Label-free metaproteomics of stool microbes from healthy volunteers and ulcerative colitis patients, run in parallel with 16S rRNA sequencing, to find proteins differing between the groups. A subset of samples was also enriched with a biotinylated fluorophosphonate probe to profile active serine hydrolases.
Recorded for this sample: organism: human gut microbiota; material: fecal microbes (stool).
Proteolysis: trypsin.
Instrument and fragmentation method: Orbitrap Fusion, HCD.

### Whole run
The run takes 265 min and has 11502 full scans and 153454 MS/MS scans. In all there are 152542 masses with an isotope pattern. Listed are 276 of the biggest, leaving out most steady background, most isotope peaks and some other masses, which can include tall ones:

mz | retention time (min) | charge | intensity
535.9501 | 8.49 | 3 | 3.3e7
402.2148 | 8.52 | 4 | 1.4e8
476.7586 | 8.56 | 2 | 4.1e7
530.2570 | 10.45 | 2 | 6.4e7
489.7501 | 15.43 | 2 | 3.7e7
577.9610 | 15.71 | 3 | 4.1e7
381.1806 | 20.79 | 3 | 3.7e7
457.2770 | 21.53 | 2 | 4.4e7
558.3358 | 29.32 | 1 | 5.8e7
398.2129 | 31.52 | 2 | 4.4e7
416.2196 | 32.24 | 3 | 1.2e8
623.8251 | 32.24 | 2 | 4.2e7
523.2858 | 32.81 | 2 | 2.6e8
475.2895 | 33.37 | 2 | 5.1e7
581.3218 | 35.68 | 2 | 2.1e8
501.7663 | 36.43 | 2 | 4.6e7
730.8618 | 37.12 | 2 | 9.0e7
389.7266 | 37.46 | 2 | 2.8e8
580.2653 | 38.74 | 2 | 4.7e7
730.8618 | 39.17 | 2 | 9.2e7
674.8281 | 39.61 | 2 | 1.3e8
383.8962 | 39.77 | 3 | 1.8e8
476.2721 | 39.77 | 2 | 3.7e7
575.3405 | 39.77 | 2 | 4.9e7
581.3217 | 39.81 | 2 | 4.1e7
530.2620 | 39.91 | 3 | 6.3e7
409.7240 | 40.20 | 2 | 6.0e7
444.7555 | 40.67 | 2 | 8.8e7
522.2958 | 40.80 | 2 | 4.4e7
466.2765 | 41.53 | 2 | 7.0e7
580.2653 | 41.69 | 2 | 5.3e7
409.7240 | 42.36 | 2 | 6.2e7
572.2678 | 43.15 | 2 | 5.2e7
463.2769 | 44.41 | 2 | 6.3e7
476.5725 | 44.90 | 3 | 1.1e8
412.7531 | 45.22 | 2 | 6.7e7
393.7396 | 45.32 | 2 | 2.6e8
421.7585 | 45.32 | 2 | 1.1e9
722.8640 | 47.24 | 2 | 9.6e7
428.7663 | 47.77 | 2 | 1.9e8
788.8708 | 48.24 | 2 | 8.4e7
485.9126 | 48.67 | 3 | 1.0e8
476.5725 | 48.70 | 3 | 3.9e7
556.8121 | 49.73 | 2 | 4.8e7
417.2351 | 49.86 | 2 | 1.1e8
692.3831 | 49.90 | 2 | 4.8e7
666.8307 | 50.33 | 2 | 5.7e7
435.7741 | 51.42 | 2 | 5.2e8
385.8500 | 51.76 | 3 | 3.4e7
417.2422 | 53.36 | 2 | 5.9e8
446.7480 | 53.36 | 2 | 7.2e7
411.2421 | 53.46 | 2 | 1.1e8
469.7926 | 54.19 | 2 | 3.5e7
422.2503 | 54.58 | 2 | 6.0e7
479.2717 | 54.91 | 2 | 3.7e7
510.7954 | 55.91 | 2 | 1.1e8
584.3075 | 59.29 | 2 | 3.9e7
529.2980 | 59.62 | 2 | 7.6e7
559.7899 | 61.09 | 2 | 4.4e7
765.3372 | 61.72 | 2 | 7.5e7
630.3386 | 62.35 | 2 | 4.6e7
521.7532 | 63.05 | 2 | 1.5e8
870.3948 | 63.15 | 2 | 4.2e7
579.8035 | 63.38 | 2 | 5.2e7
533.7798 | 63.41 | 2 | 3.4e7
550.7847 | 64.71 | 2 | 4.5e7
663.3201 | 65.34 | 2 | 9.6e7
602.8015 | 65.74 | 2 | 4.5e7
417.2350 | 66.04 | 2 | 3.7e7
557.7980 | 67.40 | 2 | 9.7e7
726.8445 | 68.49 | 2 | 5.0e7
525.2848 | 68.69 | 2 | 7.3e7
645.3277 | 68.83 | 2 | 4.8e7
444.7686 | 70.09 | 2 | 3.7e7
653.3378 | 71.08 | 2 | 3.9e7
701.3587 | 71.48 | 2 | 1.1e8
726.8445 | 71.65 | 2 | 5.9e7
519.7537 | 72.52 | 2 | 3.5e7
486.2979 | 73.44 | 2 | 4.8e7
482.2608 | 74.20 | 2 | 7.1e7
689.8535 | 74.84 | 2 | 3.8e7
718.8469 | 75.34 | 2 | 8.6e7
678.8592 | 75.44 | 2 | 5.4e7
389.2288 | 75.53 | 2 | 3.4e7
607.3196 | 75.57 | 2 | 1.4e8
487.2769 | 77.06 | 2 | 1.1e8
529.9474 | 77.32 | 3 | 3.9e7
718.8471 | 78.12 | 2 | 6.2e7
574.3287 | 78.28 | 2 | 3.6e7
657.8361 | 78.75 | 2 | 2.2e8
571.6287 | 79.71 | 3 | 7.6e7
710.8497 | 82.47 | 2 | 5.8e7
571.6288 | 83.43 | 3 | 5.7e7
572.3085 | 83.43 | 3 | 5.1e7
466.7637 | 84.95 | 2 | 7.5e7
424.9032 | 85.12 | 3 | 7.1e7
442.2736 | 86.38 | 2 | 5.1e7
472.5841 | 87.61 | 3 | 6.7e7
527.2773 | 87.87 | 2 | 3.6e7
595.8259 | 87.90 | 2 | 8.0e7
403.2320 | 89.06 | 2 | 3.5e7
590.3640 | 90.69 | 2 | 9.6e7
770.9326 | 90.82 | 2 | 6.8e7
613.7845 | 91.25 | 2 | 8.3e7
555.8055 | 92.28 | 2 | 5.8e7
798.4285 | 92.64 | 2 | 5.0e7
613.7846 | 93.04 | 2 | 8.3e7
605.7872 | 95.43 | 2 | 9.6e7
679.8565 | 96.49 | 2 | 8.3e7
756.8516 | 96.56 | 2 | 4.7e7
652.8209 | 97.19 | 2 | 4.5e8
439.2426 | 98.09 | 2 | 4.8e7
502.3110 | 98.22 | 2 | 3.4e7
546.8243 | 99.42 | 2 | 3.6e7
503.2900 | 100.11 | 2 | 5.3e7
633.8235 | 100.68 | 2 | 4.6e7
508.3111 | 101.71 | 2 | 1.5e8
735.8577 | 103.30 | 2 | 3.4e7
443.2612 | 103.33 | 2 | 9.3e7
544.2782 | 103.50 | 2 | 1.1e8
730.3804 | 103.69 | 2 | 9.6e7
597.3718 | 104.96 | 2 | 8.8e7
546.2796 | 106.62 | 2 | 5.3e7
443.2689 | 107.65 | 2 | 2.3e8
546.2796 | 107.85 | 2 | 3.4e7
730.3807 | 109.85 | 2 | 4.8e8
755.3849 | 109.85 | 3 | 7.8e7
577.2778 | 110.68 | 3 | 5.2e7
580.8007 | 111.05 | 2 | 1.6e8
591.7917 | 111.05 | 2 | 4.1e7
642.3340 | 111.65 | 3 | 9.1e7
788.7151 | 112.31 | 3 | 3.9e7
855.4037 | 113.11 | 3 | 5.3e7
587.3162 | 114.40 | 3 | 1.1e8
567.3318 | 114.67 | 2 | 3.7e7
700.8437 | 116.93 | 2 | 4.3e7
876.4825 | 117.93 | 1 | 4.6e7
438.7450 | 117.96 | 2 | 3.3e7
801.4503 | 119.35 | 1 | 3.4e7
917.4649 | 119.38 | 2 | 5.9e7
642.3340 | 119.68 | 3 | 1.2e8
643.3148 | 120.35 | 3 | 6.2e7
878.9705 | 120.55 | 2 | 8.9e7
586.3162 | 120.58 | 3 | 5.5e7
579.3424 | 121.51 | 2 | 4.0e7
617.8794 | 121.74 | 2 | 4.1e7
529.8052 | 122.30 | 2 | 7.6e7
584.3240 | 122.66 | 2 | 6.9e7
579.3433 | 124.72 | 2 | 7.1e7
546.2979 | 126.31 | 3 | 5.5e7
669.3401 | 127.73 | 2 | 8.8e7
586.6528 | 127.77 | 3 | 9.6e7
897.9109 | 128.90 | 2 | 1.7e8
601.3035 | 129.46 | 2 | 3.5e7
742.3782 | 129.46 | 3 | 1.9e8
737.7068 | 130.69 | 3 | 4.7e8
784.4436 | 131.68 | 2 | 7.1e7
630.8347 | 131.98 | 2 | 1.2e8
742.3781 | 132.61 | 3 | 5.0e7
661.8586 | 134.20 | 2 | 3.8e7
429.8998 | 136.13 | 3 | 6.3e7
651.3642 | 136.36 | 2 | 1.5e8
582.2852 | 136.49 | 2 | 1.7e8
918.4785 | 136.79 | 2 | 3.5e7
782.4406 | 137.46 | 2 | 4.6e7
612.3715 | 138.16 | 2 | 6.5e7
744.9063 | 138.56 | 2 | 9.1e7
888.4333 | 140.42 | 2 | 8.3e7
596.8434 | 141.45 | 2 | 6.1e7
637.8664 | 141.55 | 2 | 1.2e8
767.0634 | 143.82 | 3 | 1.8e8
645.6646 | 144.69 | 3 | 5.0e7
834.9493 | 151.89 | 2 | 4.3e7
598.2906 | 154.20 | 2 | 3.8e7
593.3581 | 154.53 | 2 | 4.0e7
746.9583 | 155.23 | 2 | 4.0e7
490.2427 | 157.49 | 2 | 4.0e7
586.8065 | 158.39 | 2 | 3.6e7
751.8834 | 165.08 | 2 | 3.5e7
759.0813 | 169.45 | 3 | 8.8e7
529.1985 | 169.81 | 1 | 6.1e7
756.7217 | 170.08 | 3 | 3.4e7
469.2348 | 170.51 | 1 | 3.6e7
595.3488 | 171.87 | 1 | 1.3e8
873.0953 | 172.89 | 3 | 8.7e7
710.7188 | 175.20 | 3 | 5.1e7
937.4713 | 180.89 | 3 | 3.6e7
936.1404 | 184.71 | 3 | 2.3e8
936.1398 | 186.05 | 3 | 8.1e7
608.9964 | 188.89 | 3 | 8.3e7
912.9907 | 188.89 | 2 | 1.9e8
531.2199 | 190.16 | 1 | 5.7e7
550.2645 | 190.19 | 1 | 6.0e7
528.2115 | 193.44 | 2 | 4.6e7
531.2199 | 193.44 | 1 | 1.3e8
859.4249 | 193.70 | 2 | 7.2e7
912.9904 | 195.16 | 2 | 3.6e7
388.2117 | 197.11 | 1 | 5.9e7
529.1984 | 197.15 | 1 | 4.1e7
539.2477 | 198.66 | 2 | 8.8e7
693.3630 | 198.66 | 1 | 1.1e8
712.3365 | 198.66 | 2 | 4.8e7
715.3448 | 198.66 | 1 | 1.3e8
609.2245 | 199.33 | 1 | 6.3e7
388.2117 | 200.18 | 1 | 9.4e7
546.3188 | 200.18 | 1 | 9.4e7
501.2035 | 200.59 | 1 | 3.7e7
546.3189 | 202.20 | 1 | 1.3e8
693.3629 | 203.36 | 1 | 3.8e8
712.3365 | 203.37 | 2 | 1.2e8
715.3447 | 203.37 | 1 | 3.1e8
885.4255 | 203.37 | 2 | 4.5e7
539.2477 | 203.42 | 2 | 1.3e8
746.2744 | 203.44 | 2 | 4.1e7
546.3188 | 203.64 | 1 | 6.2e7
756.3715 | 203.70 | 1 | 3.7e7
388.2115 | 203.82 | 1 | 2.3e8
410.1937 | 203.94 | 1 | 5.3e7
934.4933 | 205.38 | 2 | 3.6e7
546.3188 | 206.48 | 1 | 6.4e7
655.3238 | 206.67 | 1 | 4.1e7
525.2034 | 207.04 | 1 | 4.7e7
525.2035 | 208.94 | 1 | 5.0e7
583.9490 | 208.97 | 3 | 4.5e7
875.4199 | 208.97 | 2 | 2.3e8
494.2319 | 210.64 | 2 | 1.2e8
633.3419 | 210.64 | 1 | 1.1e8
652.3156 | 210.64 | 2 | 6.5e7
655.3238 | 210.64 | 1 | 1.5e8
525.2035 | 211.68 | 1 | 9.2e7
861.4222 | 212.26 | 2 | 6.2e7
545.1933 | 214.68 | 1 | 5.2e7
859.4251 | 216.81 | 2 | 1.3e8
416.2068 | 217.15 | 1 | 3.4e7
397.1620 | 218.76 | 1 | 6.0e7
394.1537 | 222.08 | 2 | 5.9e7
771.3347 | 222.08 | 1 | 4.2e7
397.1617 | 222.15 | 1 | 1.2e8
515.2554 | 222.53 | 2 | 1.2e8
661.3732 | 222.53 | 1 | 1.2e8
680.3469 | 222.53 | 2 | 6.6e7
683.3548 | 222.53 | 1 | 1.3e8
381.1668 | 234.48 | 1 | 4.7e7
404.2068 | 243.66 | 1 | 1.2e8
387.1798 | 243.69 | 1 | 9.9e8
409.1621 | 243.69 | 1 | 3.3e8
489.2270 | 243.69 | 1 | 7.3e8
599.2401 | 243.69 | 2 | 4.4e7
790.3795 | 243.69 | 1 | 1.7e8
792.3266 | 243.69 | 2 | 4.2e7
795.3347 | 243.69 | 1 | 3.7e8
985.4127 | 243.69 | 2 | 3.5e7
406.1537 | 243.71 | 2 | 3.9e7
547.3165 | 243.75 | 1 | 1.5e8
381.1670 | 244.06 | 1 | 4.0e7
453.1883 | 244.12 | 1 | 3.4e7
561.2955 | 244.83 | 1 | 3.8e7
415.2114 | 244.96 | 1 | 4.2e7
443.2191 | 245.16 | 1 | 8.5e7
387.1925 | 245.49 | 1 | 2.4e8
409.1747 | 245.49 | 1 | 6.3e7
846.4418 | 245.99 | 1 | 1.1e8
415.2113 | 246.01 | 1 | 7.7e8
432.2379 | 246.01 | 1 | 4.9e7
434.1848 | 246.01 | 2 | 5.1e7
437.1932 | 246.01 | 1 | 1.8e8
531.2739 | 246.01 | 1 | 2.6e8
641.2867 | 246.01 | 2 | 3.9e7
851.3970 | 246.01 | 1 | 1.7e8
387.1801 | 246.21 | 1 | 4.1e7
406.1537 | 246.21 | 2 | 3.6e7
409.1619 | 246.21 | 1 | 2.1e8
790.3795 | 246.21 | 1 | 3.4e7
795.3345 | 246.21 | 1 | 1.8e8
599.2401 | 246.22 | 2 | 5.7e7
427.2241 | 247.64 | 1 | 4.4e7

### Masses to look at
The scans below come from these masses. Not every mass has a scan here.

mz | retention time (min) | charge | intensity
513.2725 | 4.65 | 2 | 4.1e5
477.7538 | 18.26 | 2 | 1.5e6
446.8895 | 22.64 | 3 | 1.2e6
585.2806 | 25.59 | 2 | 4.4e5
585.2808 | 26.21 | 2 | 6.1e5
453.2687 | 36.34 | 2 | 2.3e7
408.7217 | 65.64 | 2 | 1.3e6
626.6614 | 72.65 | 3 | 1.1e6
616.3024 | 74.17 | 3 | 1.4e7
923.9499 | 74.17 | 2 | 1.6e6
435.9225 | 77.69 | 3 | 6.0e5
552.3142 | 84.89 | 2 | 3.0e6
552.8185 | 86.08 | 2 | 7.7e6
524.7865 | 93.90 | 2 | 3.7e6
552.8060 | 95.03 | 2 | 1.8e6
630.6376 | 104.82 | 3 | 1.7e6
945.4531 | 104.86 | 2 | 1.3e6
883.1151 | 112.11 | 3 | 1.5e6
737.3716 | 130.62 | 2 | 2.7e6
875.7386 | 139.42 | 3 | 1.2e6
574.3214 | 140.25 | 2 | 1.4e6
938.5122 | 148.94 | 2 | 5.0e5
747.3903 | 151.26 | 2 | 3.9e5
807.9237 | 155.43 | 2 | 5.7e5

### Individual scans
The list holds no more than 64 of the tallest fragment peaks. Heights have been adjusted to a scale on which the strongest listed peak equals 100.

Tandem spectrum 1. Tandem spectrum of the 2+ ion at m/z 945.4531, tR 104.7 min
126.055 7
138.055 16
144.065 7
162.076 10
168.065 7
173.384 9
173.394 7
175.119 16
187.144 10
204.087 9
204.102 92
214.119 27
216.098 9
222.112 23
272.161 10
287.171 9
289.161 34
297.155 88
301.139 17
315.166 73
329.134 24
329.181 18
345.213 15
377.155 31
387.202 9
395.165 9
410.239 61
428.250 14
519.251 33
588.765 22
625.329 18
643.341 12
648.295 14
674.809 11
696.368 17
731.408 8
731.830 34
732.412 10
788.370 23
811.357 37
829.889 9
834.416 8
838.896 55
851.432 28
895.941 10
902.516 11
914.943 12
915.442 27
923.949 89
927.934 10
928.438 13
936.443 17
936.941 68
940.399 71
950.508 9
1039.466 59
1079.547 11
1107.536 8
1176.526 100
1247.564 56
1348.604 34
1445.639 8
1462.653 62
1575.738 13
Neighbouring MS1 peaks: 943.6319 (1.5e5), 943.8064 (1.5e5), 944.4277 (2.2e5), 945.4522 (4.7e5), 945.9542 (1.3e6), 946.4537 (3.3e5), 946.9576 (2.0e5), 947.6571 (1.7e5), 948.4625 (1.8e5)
Leading candidate: [Carbamyl]-GITINTAHVEYETENR
Conf.: 85%
Peak identities:
175.12 → y1
214.12 → b2
216.10 → internal NT
287.17 → a3
289.16 → y2
297.16 → b3-H2O
315.17 → b3
329.18 → internal TIN
410.24 → b4-H2O
428.25 → b4
519.25 → y4
588.77 → y9 2+
625.33 → b6-H2O
643.34 → b6
648.30 → y5
674.81 → y11 2+
696.37 → b7-H2O
731.83 → y12 2+
788.37 → y13 2+
811.36 → y6
829.89 → y14-H2O 2+
834.42 → b8-NH3
838.90 → y14 2+
851.43 → b8
936.44 → precursor-H2O 2+
936.94 → precursor-NH3 2+
940.40 → y7
950.51 → b9
1039.47 → y8
1079.55 → b10
1176.53 → y9
1247.56 → y10
1348.60 → y11
1445.64 → y12-NH3
1462.65 → y12
1575.74 → y13

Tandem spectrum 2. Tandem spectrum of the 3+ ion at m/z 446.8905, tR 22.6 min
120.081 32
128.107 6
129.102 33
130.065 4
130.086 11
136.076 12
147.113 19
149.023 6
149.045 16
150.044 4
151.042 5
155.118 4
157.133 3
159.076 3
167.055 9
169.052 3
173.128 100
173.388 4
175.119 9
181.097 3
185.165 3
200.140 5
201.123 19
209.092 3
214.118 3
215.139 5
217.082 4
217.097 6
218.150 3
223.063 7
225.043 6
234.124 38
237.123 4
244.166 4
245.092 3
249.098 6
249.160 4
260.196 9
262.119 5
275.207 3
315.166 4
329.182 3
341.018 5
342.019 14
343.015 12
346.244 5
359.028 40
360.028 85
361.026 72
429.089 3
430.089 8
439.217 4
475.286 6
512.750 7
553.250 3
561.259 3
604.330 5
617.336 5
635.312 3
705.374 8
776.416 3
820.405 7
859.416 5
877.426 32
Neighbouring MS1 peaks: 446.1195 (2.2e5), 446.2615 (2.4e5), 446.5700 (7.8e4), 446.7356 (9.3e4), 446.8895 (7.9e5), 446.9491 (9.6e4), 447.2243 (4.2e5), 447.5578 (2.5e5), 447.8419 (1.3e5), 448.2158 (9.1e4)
Leading candidate: TVNFGDTEEAKK
Conf.: 99%
Peak identities:
120.08 → imm(F)
129.10 → y1-H2O
130.09 → y1-NH3
147.11 → y1
173.13 → a2
201.12 → b2
275.21 → y2
315.17 → b3
329.18 → internal EAK
346.24 → y3
439.22 → y8 2+
475.29 → y4
512.75 → y9 2+
561.26 → y10-NH3 2+
604.33 → y5
705.37 → y6
820.41 → y7
859.42 → y8-H2O
877.43 → y8

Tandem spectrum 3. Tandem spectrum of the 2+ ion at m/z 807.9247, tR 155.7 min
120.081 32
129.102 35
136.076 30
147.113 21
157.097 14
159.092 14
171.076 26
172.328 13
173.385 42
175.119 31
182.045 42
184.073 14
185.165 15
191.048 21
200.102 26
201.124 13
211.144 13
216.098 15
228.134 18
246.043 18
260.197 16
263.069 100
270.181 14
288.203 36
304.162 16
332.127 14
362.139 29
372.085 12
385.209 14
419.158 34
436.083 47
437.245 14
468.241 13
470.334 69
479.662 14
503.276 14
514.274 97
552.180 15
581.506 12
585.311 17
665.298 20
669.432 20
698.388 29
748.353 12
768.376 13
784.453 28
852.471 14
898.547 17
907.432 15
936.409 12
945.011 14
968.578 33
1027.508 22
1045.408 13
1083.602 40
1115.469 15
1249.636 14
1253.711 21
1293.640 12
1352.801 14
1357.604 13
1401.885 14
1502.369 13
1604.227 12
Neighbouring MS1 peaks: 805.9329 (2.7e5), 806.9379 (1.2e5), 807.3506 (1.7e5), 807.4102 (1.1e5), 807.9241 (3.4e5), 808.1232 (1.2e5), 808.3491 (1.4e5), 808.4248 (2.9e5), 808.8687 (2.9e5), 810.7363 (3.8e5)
Leading candidate: DM[Oxidation]VGLDALDAQPLLK
Conf.: 99%
Peak identities:
129.10 → y1-H2O
147.11 → y1
260.20 → y2
263.07 → b2
270.18 → internal VGL
362.14 → b3
385.21 → internal VGLD
419.16 → b4
470.33 → y4
669.43 → y6
784.45 → y7
968.58 → y9
1083.60 → y10
1253.71 → y12

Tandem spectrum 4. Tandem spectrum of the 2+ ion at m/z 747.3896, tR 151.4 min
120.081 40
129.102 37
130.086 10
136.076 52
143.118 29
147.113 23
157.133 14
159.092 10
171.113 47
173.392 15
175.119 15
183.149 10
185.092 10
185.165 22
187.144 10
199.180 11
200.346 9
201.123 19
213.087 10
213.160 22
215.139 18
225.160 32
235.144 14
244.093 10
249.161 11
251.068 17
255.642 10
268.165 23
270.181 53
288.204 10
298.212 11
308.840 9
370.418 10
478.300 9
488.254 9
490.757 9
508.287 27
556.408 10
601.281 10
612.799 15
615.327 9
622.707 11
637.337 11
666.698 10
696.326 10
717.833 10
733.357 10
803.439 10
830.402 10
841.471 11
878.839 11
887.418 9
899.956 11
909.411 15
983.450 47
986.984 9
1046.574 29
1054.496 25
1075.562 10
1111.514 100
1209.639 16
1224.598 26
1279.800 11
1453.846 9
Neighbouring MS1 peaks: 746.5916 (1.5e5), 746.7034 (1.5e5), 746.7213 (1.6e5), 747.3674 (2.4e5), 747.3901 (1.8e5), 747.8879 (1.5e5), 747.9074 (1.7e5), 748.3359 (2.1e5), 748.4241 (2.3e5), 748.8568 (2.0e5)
Leading candidate: GLVLGAGW[Dioxidation]AEGYLR
Conf.: 85%
Peak identities:
136.08 → imm(Y)
143.12 → a2
159.09 → imm(W)
171.11 → b2
175.12 → y1
185.17 → internal LV-CO
213.16 → internal LV
270.18 → b3
288.20 → y2
508.29 → y4
612.80 → y11 2+
909.41 → y7-NH3
983.45 → y8
1054.50 → y9
1111.51 → y10
1224.60 → y11

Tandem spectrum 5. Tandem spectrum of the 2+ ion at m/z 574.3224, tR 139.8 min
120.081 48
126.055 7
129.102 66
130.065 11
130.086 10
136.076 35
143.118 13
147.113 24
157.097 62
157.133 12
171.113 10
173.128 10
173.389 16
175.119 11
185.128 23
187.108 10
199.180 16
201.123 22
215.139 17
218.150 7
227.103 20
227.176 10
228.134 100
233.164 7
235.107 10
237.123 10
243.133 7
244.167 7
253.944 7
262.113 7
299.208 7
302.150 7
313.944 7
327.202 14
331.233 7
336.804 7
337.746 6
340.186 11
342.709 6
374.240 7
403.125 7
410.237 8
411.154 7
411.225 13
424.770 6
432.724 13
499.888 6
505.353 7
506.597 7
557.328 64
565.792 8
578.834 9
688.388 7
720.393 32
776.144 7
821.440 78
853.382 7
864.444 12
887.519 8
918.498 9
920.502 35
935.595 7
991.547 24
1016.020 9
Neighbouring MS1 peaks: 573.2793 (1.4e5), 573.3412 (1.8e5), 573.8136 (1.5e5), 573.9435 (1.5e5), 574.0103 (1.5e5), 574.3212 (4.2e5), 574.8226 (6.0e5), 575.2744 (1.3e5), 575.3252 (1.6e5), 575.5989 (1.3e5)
Leading candidate: [Carbamyl]-LAVTYPEIAK
Conf.: 90%
Peak identities:
129.10 → a1
130.09 → y1-NH3
136.08 → imm(Y)
143.12 → internal AV-CO
147.11 → y1
157.10 → b1
157.13 → internal IA-CO
171.11 → internal AV
185.13 → internal IA
201.12 → y2-NH3
215.14 → internal EI-CO
218.15 → y2
227.10 → internal PE
228.13 → b2
243.13 → internal EI
299.21 → a3
327.20 → b3
331.23 → y3
340.19 → internal PEI
410.24 → b4-H2O
411.23 → y7 2+
557.33 → y5
720.39 → y6
821.44 → y7
920.50 → y8
991.55 → y9

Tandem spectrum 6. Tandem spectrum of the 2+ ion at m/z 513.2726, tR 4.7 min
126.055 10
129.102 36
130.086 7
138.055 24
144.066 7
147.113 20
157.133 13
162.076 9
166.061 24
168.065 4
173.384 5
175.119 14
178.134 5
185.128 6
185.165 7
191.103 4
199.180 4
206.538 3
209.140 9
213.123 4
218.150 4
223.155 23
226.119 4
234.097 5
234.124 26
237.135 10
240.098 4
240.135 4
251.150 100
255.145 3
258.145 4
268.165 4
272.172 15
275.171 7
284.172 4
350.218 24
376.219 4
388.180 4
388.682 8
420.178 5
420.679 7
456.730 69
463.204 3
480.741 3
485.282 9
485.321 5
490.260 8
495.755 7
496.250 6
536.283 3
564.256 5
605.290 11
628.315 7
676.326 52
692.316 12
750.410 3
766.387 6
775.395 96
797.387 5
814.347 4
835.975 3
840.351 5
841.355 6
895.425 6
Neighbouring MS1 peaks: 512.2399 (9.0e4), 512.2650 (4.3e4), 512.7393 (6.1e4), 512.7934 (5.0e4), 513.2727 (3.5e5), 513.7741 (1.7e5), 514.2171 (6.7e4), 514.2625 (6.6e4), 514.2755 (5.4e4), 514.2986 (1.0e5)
Leading candidate: LHVADNTGAK
Conf.: 99%
Peak identities:
129.10 → y1-H2O
130.09 → y1-NH3
147.11 → y1
209.14 → internal HV-CO
218.15 → y2
223.16 → a2
237.14 → internal HV
251.15 → b2
258.15 → y3-NH3
275.17 → y3
350.22 → b3
376.22 → y4
456.73 → y9 2+
490.26 → y5
536.28 → b5
605.29 → y6
676.33 → y7
775.40 → y8
895.43 → y9-NH3

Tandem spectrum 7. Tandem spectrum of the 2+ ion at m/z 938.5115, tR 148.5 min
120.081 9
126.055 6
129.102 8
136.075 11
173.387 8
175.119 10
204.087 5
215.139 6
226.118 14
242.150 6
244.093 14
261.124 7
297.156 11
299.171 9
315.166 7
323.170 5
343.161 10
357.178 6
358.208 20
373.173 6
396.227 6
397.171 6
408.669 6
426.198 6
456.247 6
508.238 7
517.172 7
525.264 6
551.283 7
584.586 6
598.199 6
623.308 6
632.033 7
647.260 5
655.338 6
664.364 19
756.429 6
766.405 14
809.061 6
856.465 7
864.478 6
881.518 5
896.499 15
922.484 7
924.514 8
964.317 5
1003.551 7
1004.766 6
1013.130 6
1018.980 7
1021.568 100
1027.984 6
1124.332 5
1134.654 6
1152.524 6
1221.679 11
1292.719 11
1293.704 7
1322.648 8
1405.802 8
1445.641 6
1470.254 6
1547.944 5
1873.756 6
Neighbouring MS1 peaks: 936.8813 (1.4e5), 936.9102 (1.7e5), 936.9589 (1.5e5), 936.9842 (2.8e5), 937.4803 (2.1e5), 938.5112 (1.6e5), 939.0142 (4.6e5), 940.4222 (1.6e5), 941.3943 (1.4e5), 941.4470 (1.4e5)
Leading candidate: GDAVQLASLPPAGDILPNK
Conf.: 99%
Peak identities:
129.10 → y1-H2O
226.12 → internal PAG
244.09 → b3
299.17 → internal AVQ
315.17 → a4
323.17 → internal PPAG
343.16 → b4
357.18 → internal AGDI
358.21 → y3
551.28 → internal PPAGDI
655.34 → b7
756.43 → y7
924.51 → y9
1003.55 → y10-H2O
1021.57 → y10
1134.65 → y11
1221.68 → y12
1292.72 → y13
1405.80 → y14

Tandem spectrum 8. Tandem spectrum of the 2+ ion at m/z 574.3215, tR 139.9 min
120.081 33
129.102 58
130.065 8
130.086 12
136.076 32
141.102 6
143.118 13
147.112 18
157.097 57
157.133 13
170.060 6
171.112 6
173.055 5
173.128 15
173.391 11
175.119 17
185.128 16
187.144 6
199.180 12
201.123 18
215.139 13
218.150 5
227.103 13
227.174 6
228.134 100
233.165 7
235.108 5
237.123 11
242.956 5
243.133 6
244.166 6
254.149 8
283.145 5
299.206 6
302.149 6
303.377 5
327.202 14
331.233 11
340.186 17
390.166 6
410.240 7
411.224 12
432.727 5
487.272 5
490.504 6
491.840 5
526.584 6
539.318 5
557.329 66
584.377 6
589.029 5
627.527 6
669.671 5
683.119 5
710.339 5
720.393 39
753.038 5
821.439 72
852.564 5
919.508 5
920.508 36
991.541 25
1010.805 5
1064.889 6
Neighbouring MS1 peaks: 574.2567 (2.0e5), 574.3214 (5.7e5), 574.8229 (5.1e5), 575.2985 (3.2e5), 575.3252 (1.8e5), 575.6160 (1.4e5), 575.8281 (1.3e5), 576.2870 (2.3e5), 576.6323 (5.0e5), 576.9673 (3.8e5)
Same precursor as scan 5 and at about the same time. Recurring here: scan 5's y2, y3, y5, y6, y7, y7 2+, y8 and y9.
Leading candidate: [Carbamyl]-LAVTYPEIAK
Conf.: 90%
Peak identities:
129.10 → a1
130.09 → y1-NH3
136.08 → imm(Y)
143.12 → internal AV-CO
147.11 → y1
157.10 → b1
157.13 → internal IA-CO
171.11 → internal AV
185.13 → internal IA
201.12 → y2-NH3
215.14 → internal EI-CO
218.15 → y2
227.10 → internal PE
228.13 → b2
243.13 → internal EI
299.21 → a3
327.20 → b3
331.23 → y3
340.19 → internal PEI
390.17 → internal YPE
410.24 → b4-H2O
411.22 → y7 2+
487.27 → y9-H2O 2+
539.32 → y5-H2O
557.33 → y5
720.39 → y6
821.44 → y7
920.51 → y8
991.54 → y9

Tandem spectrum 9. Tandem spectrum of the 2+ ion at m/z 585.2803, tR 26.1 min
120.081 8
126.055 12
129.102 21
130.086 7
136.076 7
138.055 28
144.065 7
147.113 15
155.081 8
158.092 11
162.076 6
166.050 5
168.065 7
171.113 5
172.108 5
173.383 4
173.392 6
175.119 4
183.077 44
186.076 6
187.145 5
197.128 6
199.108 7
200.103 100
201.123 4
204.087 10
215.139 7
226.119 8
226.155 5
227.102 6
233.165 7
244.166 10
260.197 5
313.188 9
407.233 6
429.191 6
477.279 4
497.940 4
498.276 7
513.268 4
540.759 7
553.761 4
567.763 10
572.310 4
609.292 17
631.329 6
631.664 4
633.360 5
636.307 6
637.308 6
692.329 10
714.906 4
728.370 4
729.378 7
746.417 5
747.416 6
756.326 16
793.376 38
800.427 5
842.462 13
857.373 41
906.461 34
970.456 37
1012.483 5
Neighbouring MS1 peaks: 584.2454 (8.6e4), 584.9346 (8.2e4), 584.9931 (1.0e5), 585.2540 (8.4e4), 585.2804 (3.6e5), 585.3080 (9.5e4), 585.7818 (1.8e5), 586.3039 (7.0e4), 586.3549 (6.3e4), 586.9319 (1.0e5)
Leading candidate: AQITM[Oxidation]SDM[Oxidation]LK
Conf.: 99%
Peak identities:
129.10 → y1-H2O
130.09 → y1-NH3
147.11 → y1
172.11 → a2
183.08 → b2-NH3
187.15 → internal IT-CO
197.13 → internal IT-H2O
200.10 → b2
215.14 → internal IT
260.20 → y2
313.19 → b3
407.23 → y3
429.19 → y7 2+
540.76 → y9-H2O 2+
609.29 → y5
692.33 → y6-CH4SO
756.33 → y6
793.38 → y7-CH4SO
857.37 → y7
906.46 → y8-CH4SO
970.46 → y8

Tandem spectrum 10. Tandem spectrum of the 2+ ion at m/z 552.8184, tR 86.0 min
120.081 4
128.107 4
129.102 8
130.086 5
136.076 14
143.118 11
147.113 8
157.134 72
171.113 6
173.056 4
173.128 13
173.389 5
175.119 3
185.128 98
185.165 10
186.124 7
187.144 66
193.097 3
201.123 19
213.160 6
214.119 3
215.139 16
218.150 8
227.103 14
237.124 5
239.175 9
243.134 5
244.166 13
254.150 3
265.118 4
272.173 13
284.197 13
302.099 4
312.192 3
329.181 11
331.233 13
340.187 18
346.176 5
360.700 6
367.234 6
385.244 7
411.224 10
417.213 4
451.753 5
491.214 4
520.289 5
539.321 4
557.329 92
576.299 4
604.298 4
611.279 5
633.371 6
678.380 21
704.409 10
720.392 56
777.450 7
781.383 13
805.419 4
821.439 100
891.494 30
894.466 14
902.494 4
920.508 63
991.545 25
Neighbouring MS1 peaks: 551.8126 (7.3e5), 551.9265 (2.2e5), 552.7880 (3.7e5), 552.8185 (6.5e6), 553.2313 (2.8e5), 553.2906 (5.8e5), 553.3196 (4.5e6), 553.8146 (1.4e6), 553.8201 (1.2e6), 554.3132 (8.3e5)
Against scan 8, the neutral mass is about 43.01 Da lighter. Recurring here: scan 8's y2, y3, y5, y6, y7, y7 2+, y8 and y9. Shifted by that mass: that scan's b2 to 185.13, b3 to 284.20.
Leading candidate: LAVTYPEIAK
Conf.: 99%
Peak identities:
129.10 → y1-H2O
130.09 → y1-NH3
136.08 → imm(Y)
143.12 → internal AV-CO
147.11 → y1
157.13 → a2
171.11 → internal AV
185.13 → b2
201.12 → y2-NH3
215.14 → internal EI-CO
218.15 → y2
227.10 → internal PE
237.12 → internal TY-CO
243.13 → internal EI
265.12 → internal TY
284.20 → b3
331.23 → y3
340.19 → internal PEI
360.70 → y6 2+
367.23 → b4-H2O
385.24 → b4
411.22 → y7 2+
451.75 → y8-H2O 2+
491.21 → internal TYPE
539.32 → y5-H2O
557.33 → y5
720.39 → y6
821.44 → y7
902.49 → y8-H2O
920.51 → y8
991.55 → y9

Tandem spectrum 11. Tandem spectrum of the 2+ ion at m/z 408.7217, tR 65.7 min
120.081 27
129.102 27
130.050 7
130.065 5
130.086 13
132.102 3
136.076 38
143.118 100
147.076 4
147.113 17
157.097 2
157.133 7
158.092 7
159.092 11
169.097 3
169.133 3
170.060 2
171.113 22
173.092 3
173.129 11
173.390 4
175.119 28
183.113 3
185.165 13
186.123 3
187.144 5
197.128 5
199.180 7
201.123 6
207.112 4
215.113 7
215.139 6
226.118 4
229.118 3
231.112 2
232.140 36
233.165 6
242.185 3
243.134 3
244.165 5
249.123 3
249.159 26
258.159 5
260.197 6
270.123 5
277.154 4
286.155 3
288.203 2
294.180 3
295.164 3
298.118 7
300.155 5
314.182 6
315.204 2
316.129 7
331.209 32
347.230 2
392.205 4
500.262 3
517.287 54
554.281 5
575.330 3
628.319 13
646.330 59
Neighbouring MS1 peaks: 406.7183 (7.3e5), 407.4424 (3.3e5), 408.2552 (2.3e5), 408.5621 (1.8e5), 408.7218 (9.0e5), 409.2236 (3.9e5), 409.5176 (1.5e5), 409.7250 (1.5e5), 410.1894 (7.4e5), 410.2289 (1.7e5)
Leading candidate: GLEWVGR
Conf.: 75%
Peak identities:
129.10 → internal VG-CO
143.12 → a2
157.10 → internal VG
158.09 → y1-NH3
159.09 → imm(W)
171.11 → b2
175.12 → y1
215.11 → y2-NH3
215.14 → internal LE-CO
232.14 → y2
243.13 → internal LE
258.16 → internal WV-CO
286.16 → internal WV
298.12 → internal EW-H2O
300.16 → b3
314.18 → y3-NH3
316.13 → internal EW
331.21 → y3
500.26 → y4-NH3
517.29 → y4
628.32 → y5-H2O
646.33 → y5

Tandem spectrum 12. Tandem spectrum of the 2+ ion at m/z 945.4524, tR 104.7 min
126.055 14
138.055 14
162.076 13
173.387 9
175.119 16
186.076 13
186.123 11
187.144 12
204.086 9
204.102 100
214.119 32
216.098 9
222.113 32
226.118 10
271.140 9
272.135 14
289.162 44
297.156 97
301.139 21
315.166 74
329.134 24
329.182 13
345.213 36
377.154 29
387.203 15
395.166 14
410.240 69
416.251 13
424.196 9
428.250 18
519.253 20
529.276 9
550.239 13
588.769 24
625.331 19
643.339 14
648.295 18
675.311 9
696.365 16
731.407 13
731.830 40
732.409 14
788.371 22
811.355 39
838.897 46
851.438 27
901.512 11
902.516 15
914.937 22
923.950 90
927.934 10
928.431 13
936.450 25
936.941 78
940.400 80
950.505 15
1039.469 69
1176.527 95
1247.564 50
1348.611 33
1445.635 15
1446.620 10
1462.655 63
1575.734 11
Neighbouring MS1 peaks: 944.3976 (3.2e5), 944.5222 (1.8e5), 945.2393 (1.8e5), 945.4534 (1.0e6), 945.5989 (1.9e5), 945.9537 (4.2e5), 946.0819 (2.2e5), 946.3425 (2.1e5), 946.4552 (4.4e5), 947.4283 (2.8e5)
Same precursor as scan 1 and at about the same time. Recurring here: that scan's y9 2+, y10, y11, y12, y12 2+, y13, y13 2+ and y14 2+.
Leading candidate: [Carbamyl]-GITINTAHVEYETENR
Conf.: 90%
Peak identities:
175.12 → y1
186.12 → a2
214.12 → b2
216.10 → internal NT
272.14 → y2-NH3
289.16 → y2
297.16 → b3-H2O
315.17 → b3
329.18 → internal TIN
410.24 → b4-H2O
424.20 → internal NTAH
428.25 → b4
519.25 → y4
588.77 → y9 2+
625.33 → b6-H2O
643.34 → b6
648.30 → y5
696.37 → b7-H2O
731.83 → y12 2+
788.37 → y13 2+
811.36 → y6
838.90 → y14 2+
851.44 → b8
936.45 → precursor-H2O 2+
936.94 → precursor-NH3 2+
940.40 → y7
950.51 → b9
1039.47 → y8
1176.53 → y9
1247.56 → y10
1348.61 → y11
1445.64 → y12-NH3
1462.66 → y12
1575.73 → y13

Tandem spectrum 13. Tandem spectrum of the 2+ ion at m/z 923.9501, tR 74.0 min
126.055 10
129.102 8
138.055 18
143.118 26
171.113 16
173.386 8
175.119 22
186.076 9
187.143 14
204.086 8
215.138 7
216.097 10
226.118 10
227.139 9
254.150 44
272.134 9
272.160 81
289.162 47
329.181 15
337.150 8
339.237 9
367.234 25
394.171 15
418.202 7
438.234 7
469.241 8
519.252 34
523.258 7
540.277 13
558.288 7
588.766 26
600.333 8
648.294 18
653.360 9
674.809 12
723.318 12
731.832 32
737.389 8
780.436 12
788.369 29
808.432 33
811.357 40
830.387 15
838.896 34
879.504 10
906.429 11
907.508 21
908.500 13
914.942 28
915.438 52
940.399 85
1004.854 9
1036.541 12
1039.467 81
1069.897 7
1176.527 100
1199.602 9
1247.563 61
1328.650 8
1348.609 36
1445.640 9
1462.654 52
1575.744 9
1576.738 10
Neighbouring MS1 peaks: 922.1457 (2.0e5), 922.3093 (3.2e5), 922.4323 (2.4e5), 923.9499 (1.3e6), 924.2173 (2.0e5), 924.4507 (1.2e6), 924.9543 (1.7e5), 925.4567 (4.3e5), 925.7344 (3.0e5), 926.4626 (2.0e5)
Relative to scan 12, the neutral mass is about 43.00 Da lighter. Recurring here: scan 12's y9 2+, y10, y11, y12, y12 2+, y13, y13 2+ and y14 2+. Moved by the same mass: that scan's b2 to 171.11, b3 to 272.16, b6 to 600.33, b8 to 808.43.
Leading candidate: GITINTAHVEYETENR
Conf.: 99%
Peak identities:
143.12 → a2
171.11 → b2
175.12 → y1
187.14 → internal IT-CO
215.14 → internal IT
216.10 → internal NT
254.15 → b3-H2O
272.13 → y2-NH3
272.16 → b3
289.16 → y2
329.18 → internal TIN
367.23 → b4-H2O
418.20 → y3
519.25 → y4
588.77 → y9 2+
600.33 → b6
648.29 → y5
653.36 → b7-H2O
674.81 → y11 2+
723.32 → y12-NH3 2+
731.83 → y12 2+
780.44 → a8
788.37 → y13 2+
808.43 → b8
811.36 → y6
830.39 → y14-NH3 2+
838.90 → y14 2+
914.94 → precursor-H2O 2+
915.44 → precursor-NH3 2+
940.40 → y7
1036.54 → b10
1039.47 → y8
1176.53 → y9
1199.60 → b11
1247.56 → y10
1328.65 → b12
1348.61 → y11
1462.65 → y12
1575.74 → y13
1576.74 → y13 13C

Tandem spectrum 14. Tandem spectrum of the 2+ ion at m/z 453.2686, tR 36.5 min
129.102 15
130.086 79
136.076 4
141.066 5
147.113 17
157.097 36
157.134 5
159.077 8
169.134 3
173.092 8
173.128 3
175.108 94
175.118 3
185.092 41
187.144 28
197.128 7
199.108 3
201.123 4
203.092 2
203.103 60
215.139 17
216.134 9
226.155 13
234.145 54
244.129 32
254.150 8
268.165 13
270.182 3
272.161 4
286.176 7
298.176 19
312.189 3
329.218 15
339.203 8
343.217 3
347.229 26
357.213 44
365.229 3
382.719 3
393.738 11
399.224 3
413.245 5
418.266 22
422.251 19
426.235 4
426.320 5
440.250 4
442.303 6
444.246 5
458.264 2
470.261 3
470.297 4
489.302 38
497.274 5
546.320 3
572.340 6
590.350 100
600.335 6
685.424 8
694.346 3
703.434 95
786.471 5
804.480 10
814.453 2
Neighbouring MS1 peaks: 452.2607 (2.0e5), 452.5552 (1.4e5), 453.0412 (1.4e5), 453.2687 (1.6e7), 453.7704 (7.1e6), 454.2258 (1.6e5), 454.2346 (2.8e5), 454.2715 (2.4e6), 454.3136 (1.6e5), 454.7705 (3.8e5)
Leading candidate: TTLTAAISK
Conf.: 99%
Peak identities:
129.10 → y1-H2O
130.09 → y1-NH3
147.11 → y1
173.09 → internal TA
175.11 → a2
185.09 → b2-H2O
187.14 → internal TL-CO
197.13 → internal TL-H2O
201.12 → y4-NH3 2+
203.10 → b2
215.14 → internal TL
216.13 → y2-H2O
234.15 → y2
244.13 → internal TAA
254.15 → internal AIS-H2O
268.17 → internal LTA-H2O
272.16 → internal AIS
286.18 → internal LTA
298.18 → b3-H2O
329.22 → y3-H2O
343.22 → y7-H2O 2+
347.23 → y3
357.21 → internal LTAA
393.74 → y8-H2O 2+
399.22 → b4-H2O
418.27 → y4
470.26 → b5-H2O
489.30 → y5
572.34 → y6-H2O
590.35 → y6
685.42 → y7-H2O
703.43 → y7
786.47 → y8-H2O
804.48 → y8

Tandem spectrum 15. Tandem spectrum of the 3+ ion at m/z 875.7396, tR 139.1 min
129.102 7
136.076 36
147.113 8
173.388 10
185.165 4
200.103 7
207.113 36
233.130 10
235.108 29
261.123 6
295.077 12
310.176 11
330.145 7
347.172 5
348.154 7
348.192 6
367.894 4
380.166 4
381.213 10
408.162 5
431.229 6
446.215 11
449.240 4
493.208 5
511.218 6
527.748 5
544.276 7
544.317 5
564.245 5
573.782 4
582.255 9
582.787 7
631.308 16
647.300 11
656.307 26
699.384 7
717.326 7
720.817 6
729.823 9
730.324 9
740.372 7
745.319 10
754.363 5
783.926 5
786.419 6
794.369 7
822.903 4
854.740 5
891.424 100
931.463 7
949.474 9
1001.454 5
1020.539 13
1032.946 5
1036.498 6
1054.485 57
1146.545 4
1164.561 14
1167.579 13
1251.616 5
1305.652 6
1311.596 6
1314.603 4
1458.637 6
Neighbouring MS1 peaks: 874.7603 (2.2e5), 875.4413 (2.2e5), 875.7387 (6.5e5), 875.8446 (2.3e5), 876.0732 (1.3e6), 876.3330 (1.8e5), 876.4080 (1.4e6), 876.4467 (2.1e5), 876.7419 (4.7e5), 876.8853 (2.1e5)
Leading candidate: AYLTIHSYSQM[Oxidation]M[Oxidation]IYPYSYAYK
Conf.: 99%
Peak identities:
129.10 → y1-H2O
136.08 → imm(Y)
147.11 → y1
207.11 → a2
233.13 → internal YP-CO
235.11 → b2
261.12 → internal YP
295.08 → internal M[Oxidation]M[Oxidation]
310.18 → y2
330.15 → internal PYS-H2O
348.15 → internal PYS
348.19 → b3
381.21 → y3
408.16 → internal M[Oxidation]M[Oxidation]I
431.23 → b4-H2O
446.22 → y7 2+
449.24 → b4
511.22 → internal YPYS
527.75 → y8 2+
544.28 → y4
544.32 → b5-H2O
573.78 → b10-H2O 2+
582.26 → internal PYSYA
582.79 → b10 2+
631.31 → y5
647.30 → b11-H2O 2+
656.31 → b11 2+
699.38 → b6
720.82 → b12-H2O 2+
729.82 → b12 2+
730.32 → b12 2+ 13C
745.32 → internal PYSYAY
786.42 → b7
794.37 → y6
891.42 → y7
931.46 → b8-H2O
949.47 → b8
1054.49 → y8
1164.56 → b10
1167.58 → y9
1311.60 → b11
1314.60 → y10
1458.64 → b12

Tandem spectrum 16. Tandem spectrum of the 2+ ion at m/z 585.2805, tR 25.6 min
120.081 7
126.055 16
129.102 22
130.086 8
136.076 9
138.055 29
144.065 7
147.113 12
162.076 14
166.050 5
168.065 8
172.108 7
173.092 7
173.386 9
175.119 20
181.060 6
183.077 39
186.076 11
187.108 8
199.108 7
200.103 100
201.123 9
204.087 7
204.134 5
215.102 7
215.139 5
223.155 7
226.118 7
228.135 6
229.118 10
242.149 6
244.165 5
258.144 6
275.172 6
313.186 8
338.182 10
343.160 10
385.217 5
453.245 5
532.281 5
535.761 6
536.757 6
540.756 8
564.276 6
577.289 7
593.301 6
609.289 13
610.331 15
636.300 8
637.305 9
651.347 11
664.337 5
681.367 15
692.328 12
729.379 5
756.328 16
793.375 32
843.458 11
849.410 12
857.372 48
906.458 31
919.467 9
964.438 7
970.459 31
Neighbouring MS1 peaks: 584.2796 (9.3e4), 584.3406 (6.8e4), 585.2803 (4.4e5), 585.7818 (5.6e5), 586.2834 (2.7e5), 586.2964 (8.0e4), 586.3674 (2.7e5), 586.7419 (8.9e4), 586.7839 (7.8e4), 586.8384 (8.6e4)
Same precursor as scan 9 and at about the same time. A modification may sit on another residue here, which would move the fragments between the two sites. Recurring here: that scan's b2, b3, y1, y6, y7 and y8.
Leading candidate: AQITM[Dioxidation]SDMLK
Conf.: 70%
Other contenders: AQITMSDM[Dioxidation]LK [15%]
Same sequence; the site is what is uncertain.
Peak identities (best match):
129.10 → y1-H2O
130.09 → y1-NH3
147.11 → y1
172.11 → a2
183.08 → b2-NH3
200.10 → b2
313.19 → b3
540.76 → y9-H2O 2+
593.30 → y5
756.33 → y6
857.37 → y7
970.46 → y8

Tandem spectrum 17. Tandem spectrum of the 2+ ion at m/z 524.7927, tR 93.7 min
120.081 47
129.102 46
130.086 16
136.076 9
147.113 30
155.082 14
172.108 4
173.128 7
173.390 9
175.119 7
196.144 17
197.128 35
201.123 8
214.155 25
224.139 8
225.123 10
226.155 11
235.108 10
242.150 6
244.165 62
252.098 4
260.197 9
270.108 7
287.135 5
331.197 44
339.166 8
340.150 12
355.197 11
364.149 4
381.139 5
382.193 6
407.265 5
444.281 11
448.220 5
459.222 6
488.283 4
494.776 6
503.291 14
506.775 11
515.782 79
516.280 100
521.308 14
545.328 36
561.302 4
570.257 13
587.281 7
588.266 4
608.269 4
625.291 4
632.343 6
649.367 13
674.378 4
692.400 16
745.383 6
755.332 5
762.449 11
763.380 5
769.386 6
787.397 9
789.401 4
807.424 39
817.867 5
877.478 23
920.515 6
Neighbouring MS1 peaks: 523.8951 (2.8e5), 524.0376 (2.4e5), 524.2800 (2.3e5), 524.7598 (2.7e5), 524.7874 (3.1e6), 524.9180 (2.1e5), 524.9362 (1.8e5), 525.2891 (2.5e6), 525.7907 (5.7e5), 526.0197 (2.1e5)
Leading candidate: [Carbamyl]-KDLQNFLK
Conf.: 90%
Peak identities:
120.08 → imm(F)
129.10 → y1-H2O
130.09 → y1-NH3
147.11 → y1
172.11 → b1
260.20 → y2
270.11 → b2-NH3
287.14 → b2
407.27 → y3
516.28 → precursor-NH3 2+
521.31 → y4
625.29 → b5-NH3
632.34 → y5-NH3
649.37 → y5
762.45 → y6
877.48 → y7

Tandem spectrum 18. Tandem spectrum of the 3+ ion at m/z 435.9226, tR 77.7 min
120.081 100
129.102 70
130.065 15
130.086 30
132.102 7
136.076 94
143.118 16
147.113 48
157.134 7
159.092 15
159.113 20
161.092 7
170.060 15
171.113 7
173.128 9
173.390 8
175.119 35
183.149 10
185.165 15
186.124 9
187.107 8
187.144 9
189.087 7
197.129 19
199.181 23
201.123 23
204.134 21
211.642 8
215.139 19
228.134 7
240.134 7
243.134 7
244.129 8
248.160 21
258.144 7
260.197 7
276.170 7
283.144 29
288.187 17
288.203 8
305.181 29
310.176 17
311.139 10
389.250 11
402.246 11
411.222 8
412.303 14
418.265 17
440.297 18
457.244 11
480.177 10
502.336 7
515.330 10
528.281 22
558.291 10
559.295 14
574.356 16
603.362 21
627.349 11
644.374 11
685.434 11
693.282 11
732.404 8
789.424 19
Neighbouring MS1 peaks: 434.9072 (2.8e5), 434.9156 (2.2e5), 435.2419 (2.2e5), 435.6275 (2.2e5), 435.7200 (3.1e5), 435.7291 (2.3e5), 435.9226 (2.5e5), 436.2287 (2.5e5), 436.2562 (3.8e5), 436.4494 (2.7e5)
Leading candidate: IRGLYEGVLTGK
Conf.: 99%
Peak identities:
129.10 → y1-H2O
130.09 → y1-NH3
136.08 → imm(Y)
147.11 → y1
186.12 → y2-H2O
187.11 → y2-NH3
201.12 → y4-NH3 2+
204.13 → y2
305.18 → y3
412.30 → a4
418.27 → y4
440.30 → b4
574.36 → y6
603.36 → b5
732.40 → b6
789.42 → b7

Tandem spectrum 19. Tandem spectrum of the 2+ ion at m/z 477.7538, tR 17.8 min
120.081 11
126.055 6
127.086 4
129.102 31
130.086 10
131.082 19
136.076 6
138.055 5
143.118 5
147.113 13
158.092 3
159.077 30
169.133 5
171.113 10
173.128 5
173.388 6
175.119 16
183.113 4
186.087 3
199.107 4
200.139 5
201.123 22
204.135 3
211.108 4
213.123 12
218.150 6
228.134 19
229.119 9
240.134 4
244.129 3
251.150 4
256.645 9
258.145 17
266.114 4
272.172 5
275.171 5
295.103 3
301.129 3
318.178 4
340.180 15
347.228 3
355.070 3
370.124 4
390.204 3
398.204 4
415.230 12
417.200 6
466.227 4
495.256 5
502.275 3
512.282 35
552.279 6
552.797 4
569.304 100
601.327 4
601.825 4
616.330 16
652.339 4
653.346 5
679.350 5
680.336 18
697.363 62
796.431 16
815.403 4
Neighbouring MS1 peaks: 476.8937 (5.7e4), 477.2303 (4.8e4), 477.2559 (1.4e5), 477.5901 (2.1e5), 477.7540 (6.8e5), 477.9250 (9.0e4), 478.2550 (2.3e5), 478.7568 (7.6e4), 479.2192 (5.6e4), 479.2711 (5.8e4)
Leading candidate: SAVQGPPE[Methyl]R
Conf.: 90%
Peak identities:
131.08 → a2
143.12 → internal AV-CO
158.09 → y1-NH3
159.08 → b2
171.11 → internal AV
175.12 → y1
186.09 → internal QG
200.14 → internal VQ-CO
228.13 → internal VQ
240.13 → b3-H2O
256.65 → y4 2+
258.15 → b3
318.18 → y2
340.18 → y6-H2O 2+
390.20 → y7-NH3 2+
398.20 → y3-NH3
415.23 → y3
495.26 → y4-NH3
512.28 → y4
552.28 → y5-NH3
569.30 → y5
679.35 → y6-H2O
680.34 → y6-NH3
697.36 → y6
796.43 → y7

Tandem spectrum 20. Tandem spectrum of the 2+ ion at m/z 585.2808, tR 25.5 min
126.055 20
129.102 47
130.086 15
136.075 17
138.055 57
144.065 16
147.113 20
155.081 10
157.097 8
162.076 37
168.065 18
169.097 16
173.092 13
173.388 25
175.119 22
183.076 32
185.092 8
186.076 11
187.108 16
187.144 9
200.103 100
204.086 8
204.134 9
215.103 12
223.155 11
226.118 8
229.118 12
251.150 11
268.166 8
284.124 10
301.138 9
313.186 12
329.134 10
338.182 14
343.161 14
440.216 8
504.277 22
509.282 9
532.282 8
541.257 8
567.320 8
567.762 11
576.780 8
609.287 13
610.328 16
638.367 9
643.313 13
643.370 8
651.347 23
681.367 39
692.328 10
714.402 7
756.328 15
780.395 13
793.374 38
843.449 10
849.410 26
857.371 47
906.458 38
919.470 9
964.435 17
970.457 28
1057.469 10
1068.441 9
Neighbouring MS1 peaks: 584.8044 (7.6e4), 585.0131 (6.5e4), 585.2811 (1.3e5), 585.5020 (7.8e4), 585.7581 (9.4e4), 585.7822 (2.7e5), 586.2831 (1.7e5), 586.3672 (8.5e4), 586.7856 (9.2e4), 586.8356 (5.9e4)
The same precursor as scan 9. The peaks in common include scan 9's b2, b3, y1, y5, y6, y7 and y8.
Leading candidate: AQITM[Oxidation]SDM[Oxidation]LK
Conf.: 99%
Peak identities:
129.10 → y1-H2O
130.09 → y1-NH3
147.11 → y1
183.08 → b2-NH3
200.10 → b2
313.19 → b3
541.26 → y9-NH3 2+
609.29 → y5
692.33 → y6-CH4SO
756.33 → y6
793.37 → y7-CH4SO
857.37 → y7
906.46 → y8-CH4SO
970.46 → y8

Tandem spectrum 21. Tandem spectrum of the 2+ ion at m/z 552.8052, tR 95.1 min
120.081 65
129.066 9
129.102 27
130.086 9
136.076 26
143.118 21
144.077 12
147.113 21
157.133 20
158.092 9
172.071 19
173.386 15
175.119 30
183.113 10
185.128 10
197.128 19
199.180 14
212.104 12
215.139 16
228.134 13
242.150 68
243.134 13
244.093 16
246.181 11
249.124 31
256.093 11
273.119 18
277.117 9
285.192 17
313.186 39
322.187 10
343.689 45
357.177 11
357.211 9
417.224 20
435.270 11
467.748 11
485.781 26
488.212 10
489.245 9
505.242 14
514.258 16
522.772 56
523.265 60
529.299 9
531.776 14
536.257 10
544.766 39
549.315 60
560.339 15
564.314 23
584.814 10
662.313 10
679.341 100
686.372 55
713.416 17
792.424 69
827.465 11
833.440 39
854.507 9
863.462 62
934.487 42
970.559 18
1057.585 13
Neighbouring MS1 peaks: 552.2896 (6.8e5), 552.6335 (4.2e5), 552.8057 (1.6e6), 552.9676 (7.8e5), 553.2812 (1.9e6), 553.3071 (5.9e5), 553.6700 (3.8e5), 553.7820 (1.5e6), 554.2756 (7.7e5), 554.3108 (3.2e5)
Leading candidate: AGIALN[Deamidated]GNFVK
Conf.: 98%
Peak identities:
120.08 → imm(F)
129.07 → b2
129.10 → y1-H2O
130.09 → y1-NH3
147.11 → y1
242.15 → b3
246.18 → y2
285.19 → a4
313.19 → b4
357.18 → internal ALN[Deamidated]G
564.31 → y5
662.31 → y6-NH3
679.34 → y6
792.42 → y7
863.46 → y8

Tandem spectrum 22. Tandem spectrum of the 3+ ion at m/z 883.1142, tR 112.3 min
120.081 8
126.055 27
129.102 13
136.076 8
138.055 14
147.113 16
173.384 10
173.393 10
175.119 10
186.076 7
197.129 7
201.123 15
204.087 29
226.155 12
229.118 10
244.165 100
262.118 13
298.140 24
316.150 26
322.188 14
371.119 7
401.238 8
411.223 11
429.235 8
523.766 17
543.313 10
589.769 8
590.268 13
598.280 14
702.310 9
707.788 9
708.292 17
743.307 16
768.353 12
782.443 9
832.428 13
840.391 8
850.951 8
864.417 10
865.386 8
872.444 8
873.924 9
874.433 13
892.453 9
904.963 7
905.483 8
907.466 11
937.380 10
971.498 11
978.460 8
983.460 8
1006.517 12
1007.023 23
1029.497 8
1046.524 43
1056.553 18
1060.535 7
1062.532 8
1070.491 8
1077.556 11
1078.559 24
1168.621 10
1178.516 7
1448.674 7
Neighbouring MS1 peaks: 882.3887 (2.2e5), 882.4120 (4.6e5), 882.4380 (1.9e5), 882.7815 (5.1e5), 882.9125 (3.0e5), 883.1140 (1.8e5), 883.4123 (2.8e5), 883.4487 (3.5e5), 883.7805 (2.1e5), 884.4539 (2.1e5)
Leading candidate: no reliable match

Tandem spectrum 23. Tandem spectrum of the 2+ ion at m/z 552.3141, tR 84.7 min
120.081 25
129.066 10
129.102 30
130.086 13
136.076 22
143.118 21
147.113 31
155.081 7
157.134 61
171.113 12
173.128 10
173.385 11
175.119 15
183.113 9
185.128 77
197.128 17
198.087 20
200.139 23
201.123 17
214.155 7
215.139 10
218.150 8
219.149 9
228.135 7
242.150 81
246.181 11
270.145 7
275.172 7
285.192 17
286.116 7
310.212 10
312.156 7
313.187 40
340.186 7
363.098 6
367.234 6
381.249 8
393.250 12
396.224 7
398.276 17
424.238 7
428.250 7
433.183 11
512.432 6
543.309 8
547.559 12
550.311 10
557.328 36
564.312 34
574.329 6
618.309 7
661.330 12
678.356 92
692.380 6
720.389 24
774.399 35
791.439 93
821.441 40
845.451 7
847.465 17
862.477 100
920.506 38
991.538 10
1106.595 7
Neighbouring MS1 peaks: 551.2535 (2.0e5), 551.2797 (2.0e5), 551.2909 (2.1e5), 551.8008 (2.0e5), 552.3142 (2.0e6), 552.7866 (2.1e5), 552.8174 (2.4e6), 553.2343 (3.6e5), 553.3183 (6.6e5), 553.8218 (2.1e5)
Relative to scan 21, this peptide measures about 0.98 Da lighter. Recurring here: that scan's b2, b3, b4, y1, y2 and y5. Shifted by that mass: that scan's y6 to 678.36, y7 to 791.44, y8 to 862.48.
Leading candidate: AGIALNGNFVK
Conf.: 99%
Peak identities:
120.08 → imm(F)
129.07 → b2
129.10 → y1-H2O
130.09 → y1-NH3
143.12 → internal GI-CO
147.11 → y1
171.11 → internal GI
200.14 → internal LN-CO
214.16 → a3
228.14 → internal LN
242.15 → b3
246.18 → y2
285.19 → a4
286.12 → internal NGN
313.19 → b4
393.25 → y3
396.22 → y7 2+
433.18 → internal NGNF
543.31 → precursor-H2O 2+
564.31 → y5
661.33 → y6-NH3
678.36 → y6
791.44 → y7
845.45 → y8-NH3
862.48 → y8
Likely co-fragmented peptide: LAVTYPEIAK, charge 2, m/z 552.82; its peaks: b2 185.13, y2 218.15, y5 557.33, y6 720.39, b7 774.40, y7 821.44, y8 920.51

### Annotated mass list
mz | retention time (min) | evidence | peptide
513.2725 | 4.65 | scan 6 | LHVADNTGAK
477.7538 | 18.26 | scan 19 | SAVQGPPE[Methyl]R
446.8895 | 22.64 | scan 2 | TVNFGDTEEAKK
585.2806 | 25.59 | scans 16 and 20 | AQITM[Oxidation]SDM[Oxidation]LK
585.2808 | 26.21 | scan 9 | AQITM[Oxidation]SDM[Oxidation]LK
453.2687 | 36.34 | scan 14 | TTLTAAISK
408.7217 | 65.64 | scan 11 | GLEWVGR (uncertain)
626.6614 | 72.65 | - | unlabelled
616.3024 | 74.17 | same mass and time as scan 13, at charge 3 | GITINTAHVEYETENR
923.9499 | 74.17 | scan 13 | GITINTAHVEYETENR
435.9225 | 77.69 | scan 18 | IRGLYEGVLTGK
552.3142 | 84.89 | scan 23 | AGIALNGNFVK
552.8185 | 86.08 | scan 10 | LAVTYPEIAK
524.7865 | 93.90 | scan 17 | [Carbamyl]-KDLQNFLK
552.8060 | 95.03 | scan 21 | AGIALN[Deamidated]GNFVK
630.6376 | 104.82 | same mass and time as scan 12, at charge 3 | [Carbamyl]-GITINTAHVEYETENR
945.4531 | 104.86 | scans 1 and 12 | [Carbamyl]-GITINTAHVEYETENR
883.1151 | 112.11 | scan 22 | unlabelled
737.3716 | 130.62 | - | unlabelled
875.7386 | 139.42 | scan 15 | AYLTIHSYSQM[Oxidation]M[Oxidation]IYPYSYAYK
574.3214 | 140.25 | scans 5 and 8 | [Carbamyl]-LAVTYPEIAK
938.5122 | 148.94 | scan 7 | GDAVQLASLPPAGDILPNK
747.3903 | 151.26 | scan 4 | GLVLGAGW[Dioxidation]AEGYLR
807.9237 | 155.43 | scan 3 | DM[Oxidation]VGLDALDAQPLLK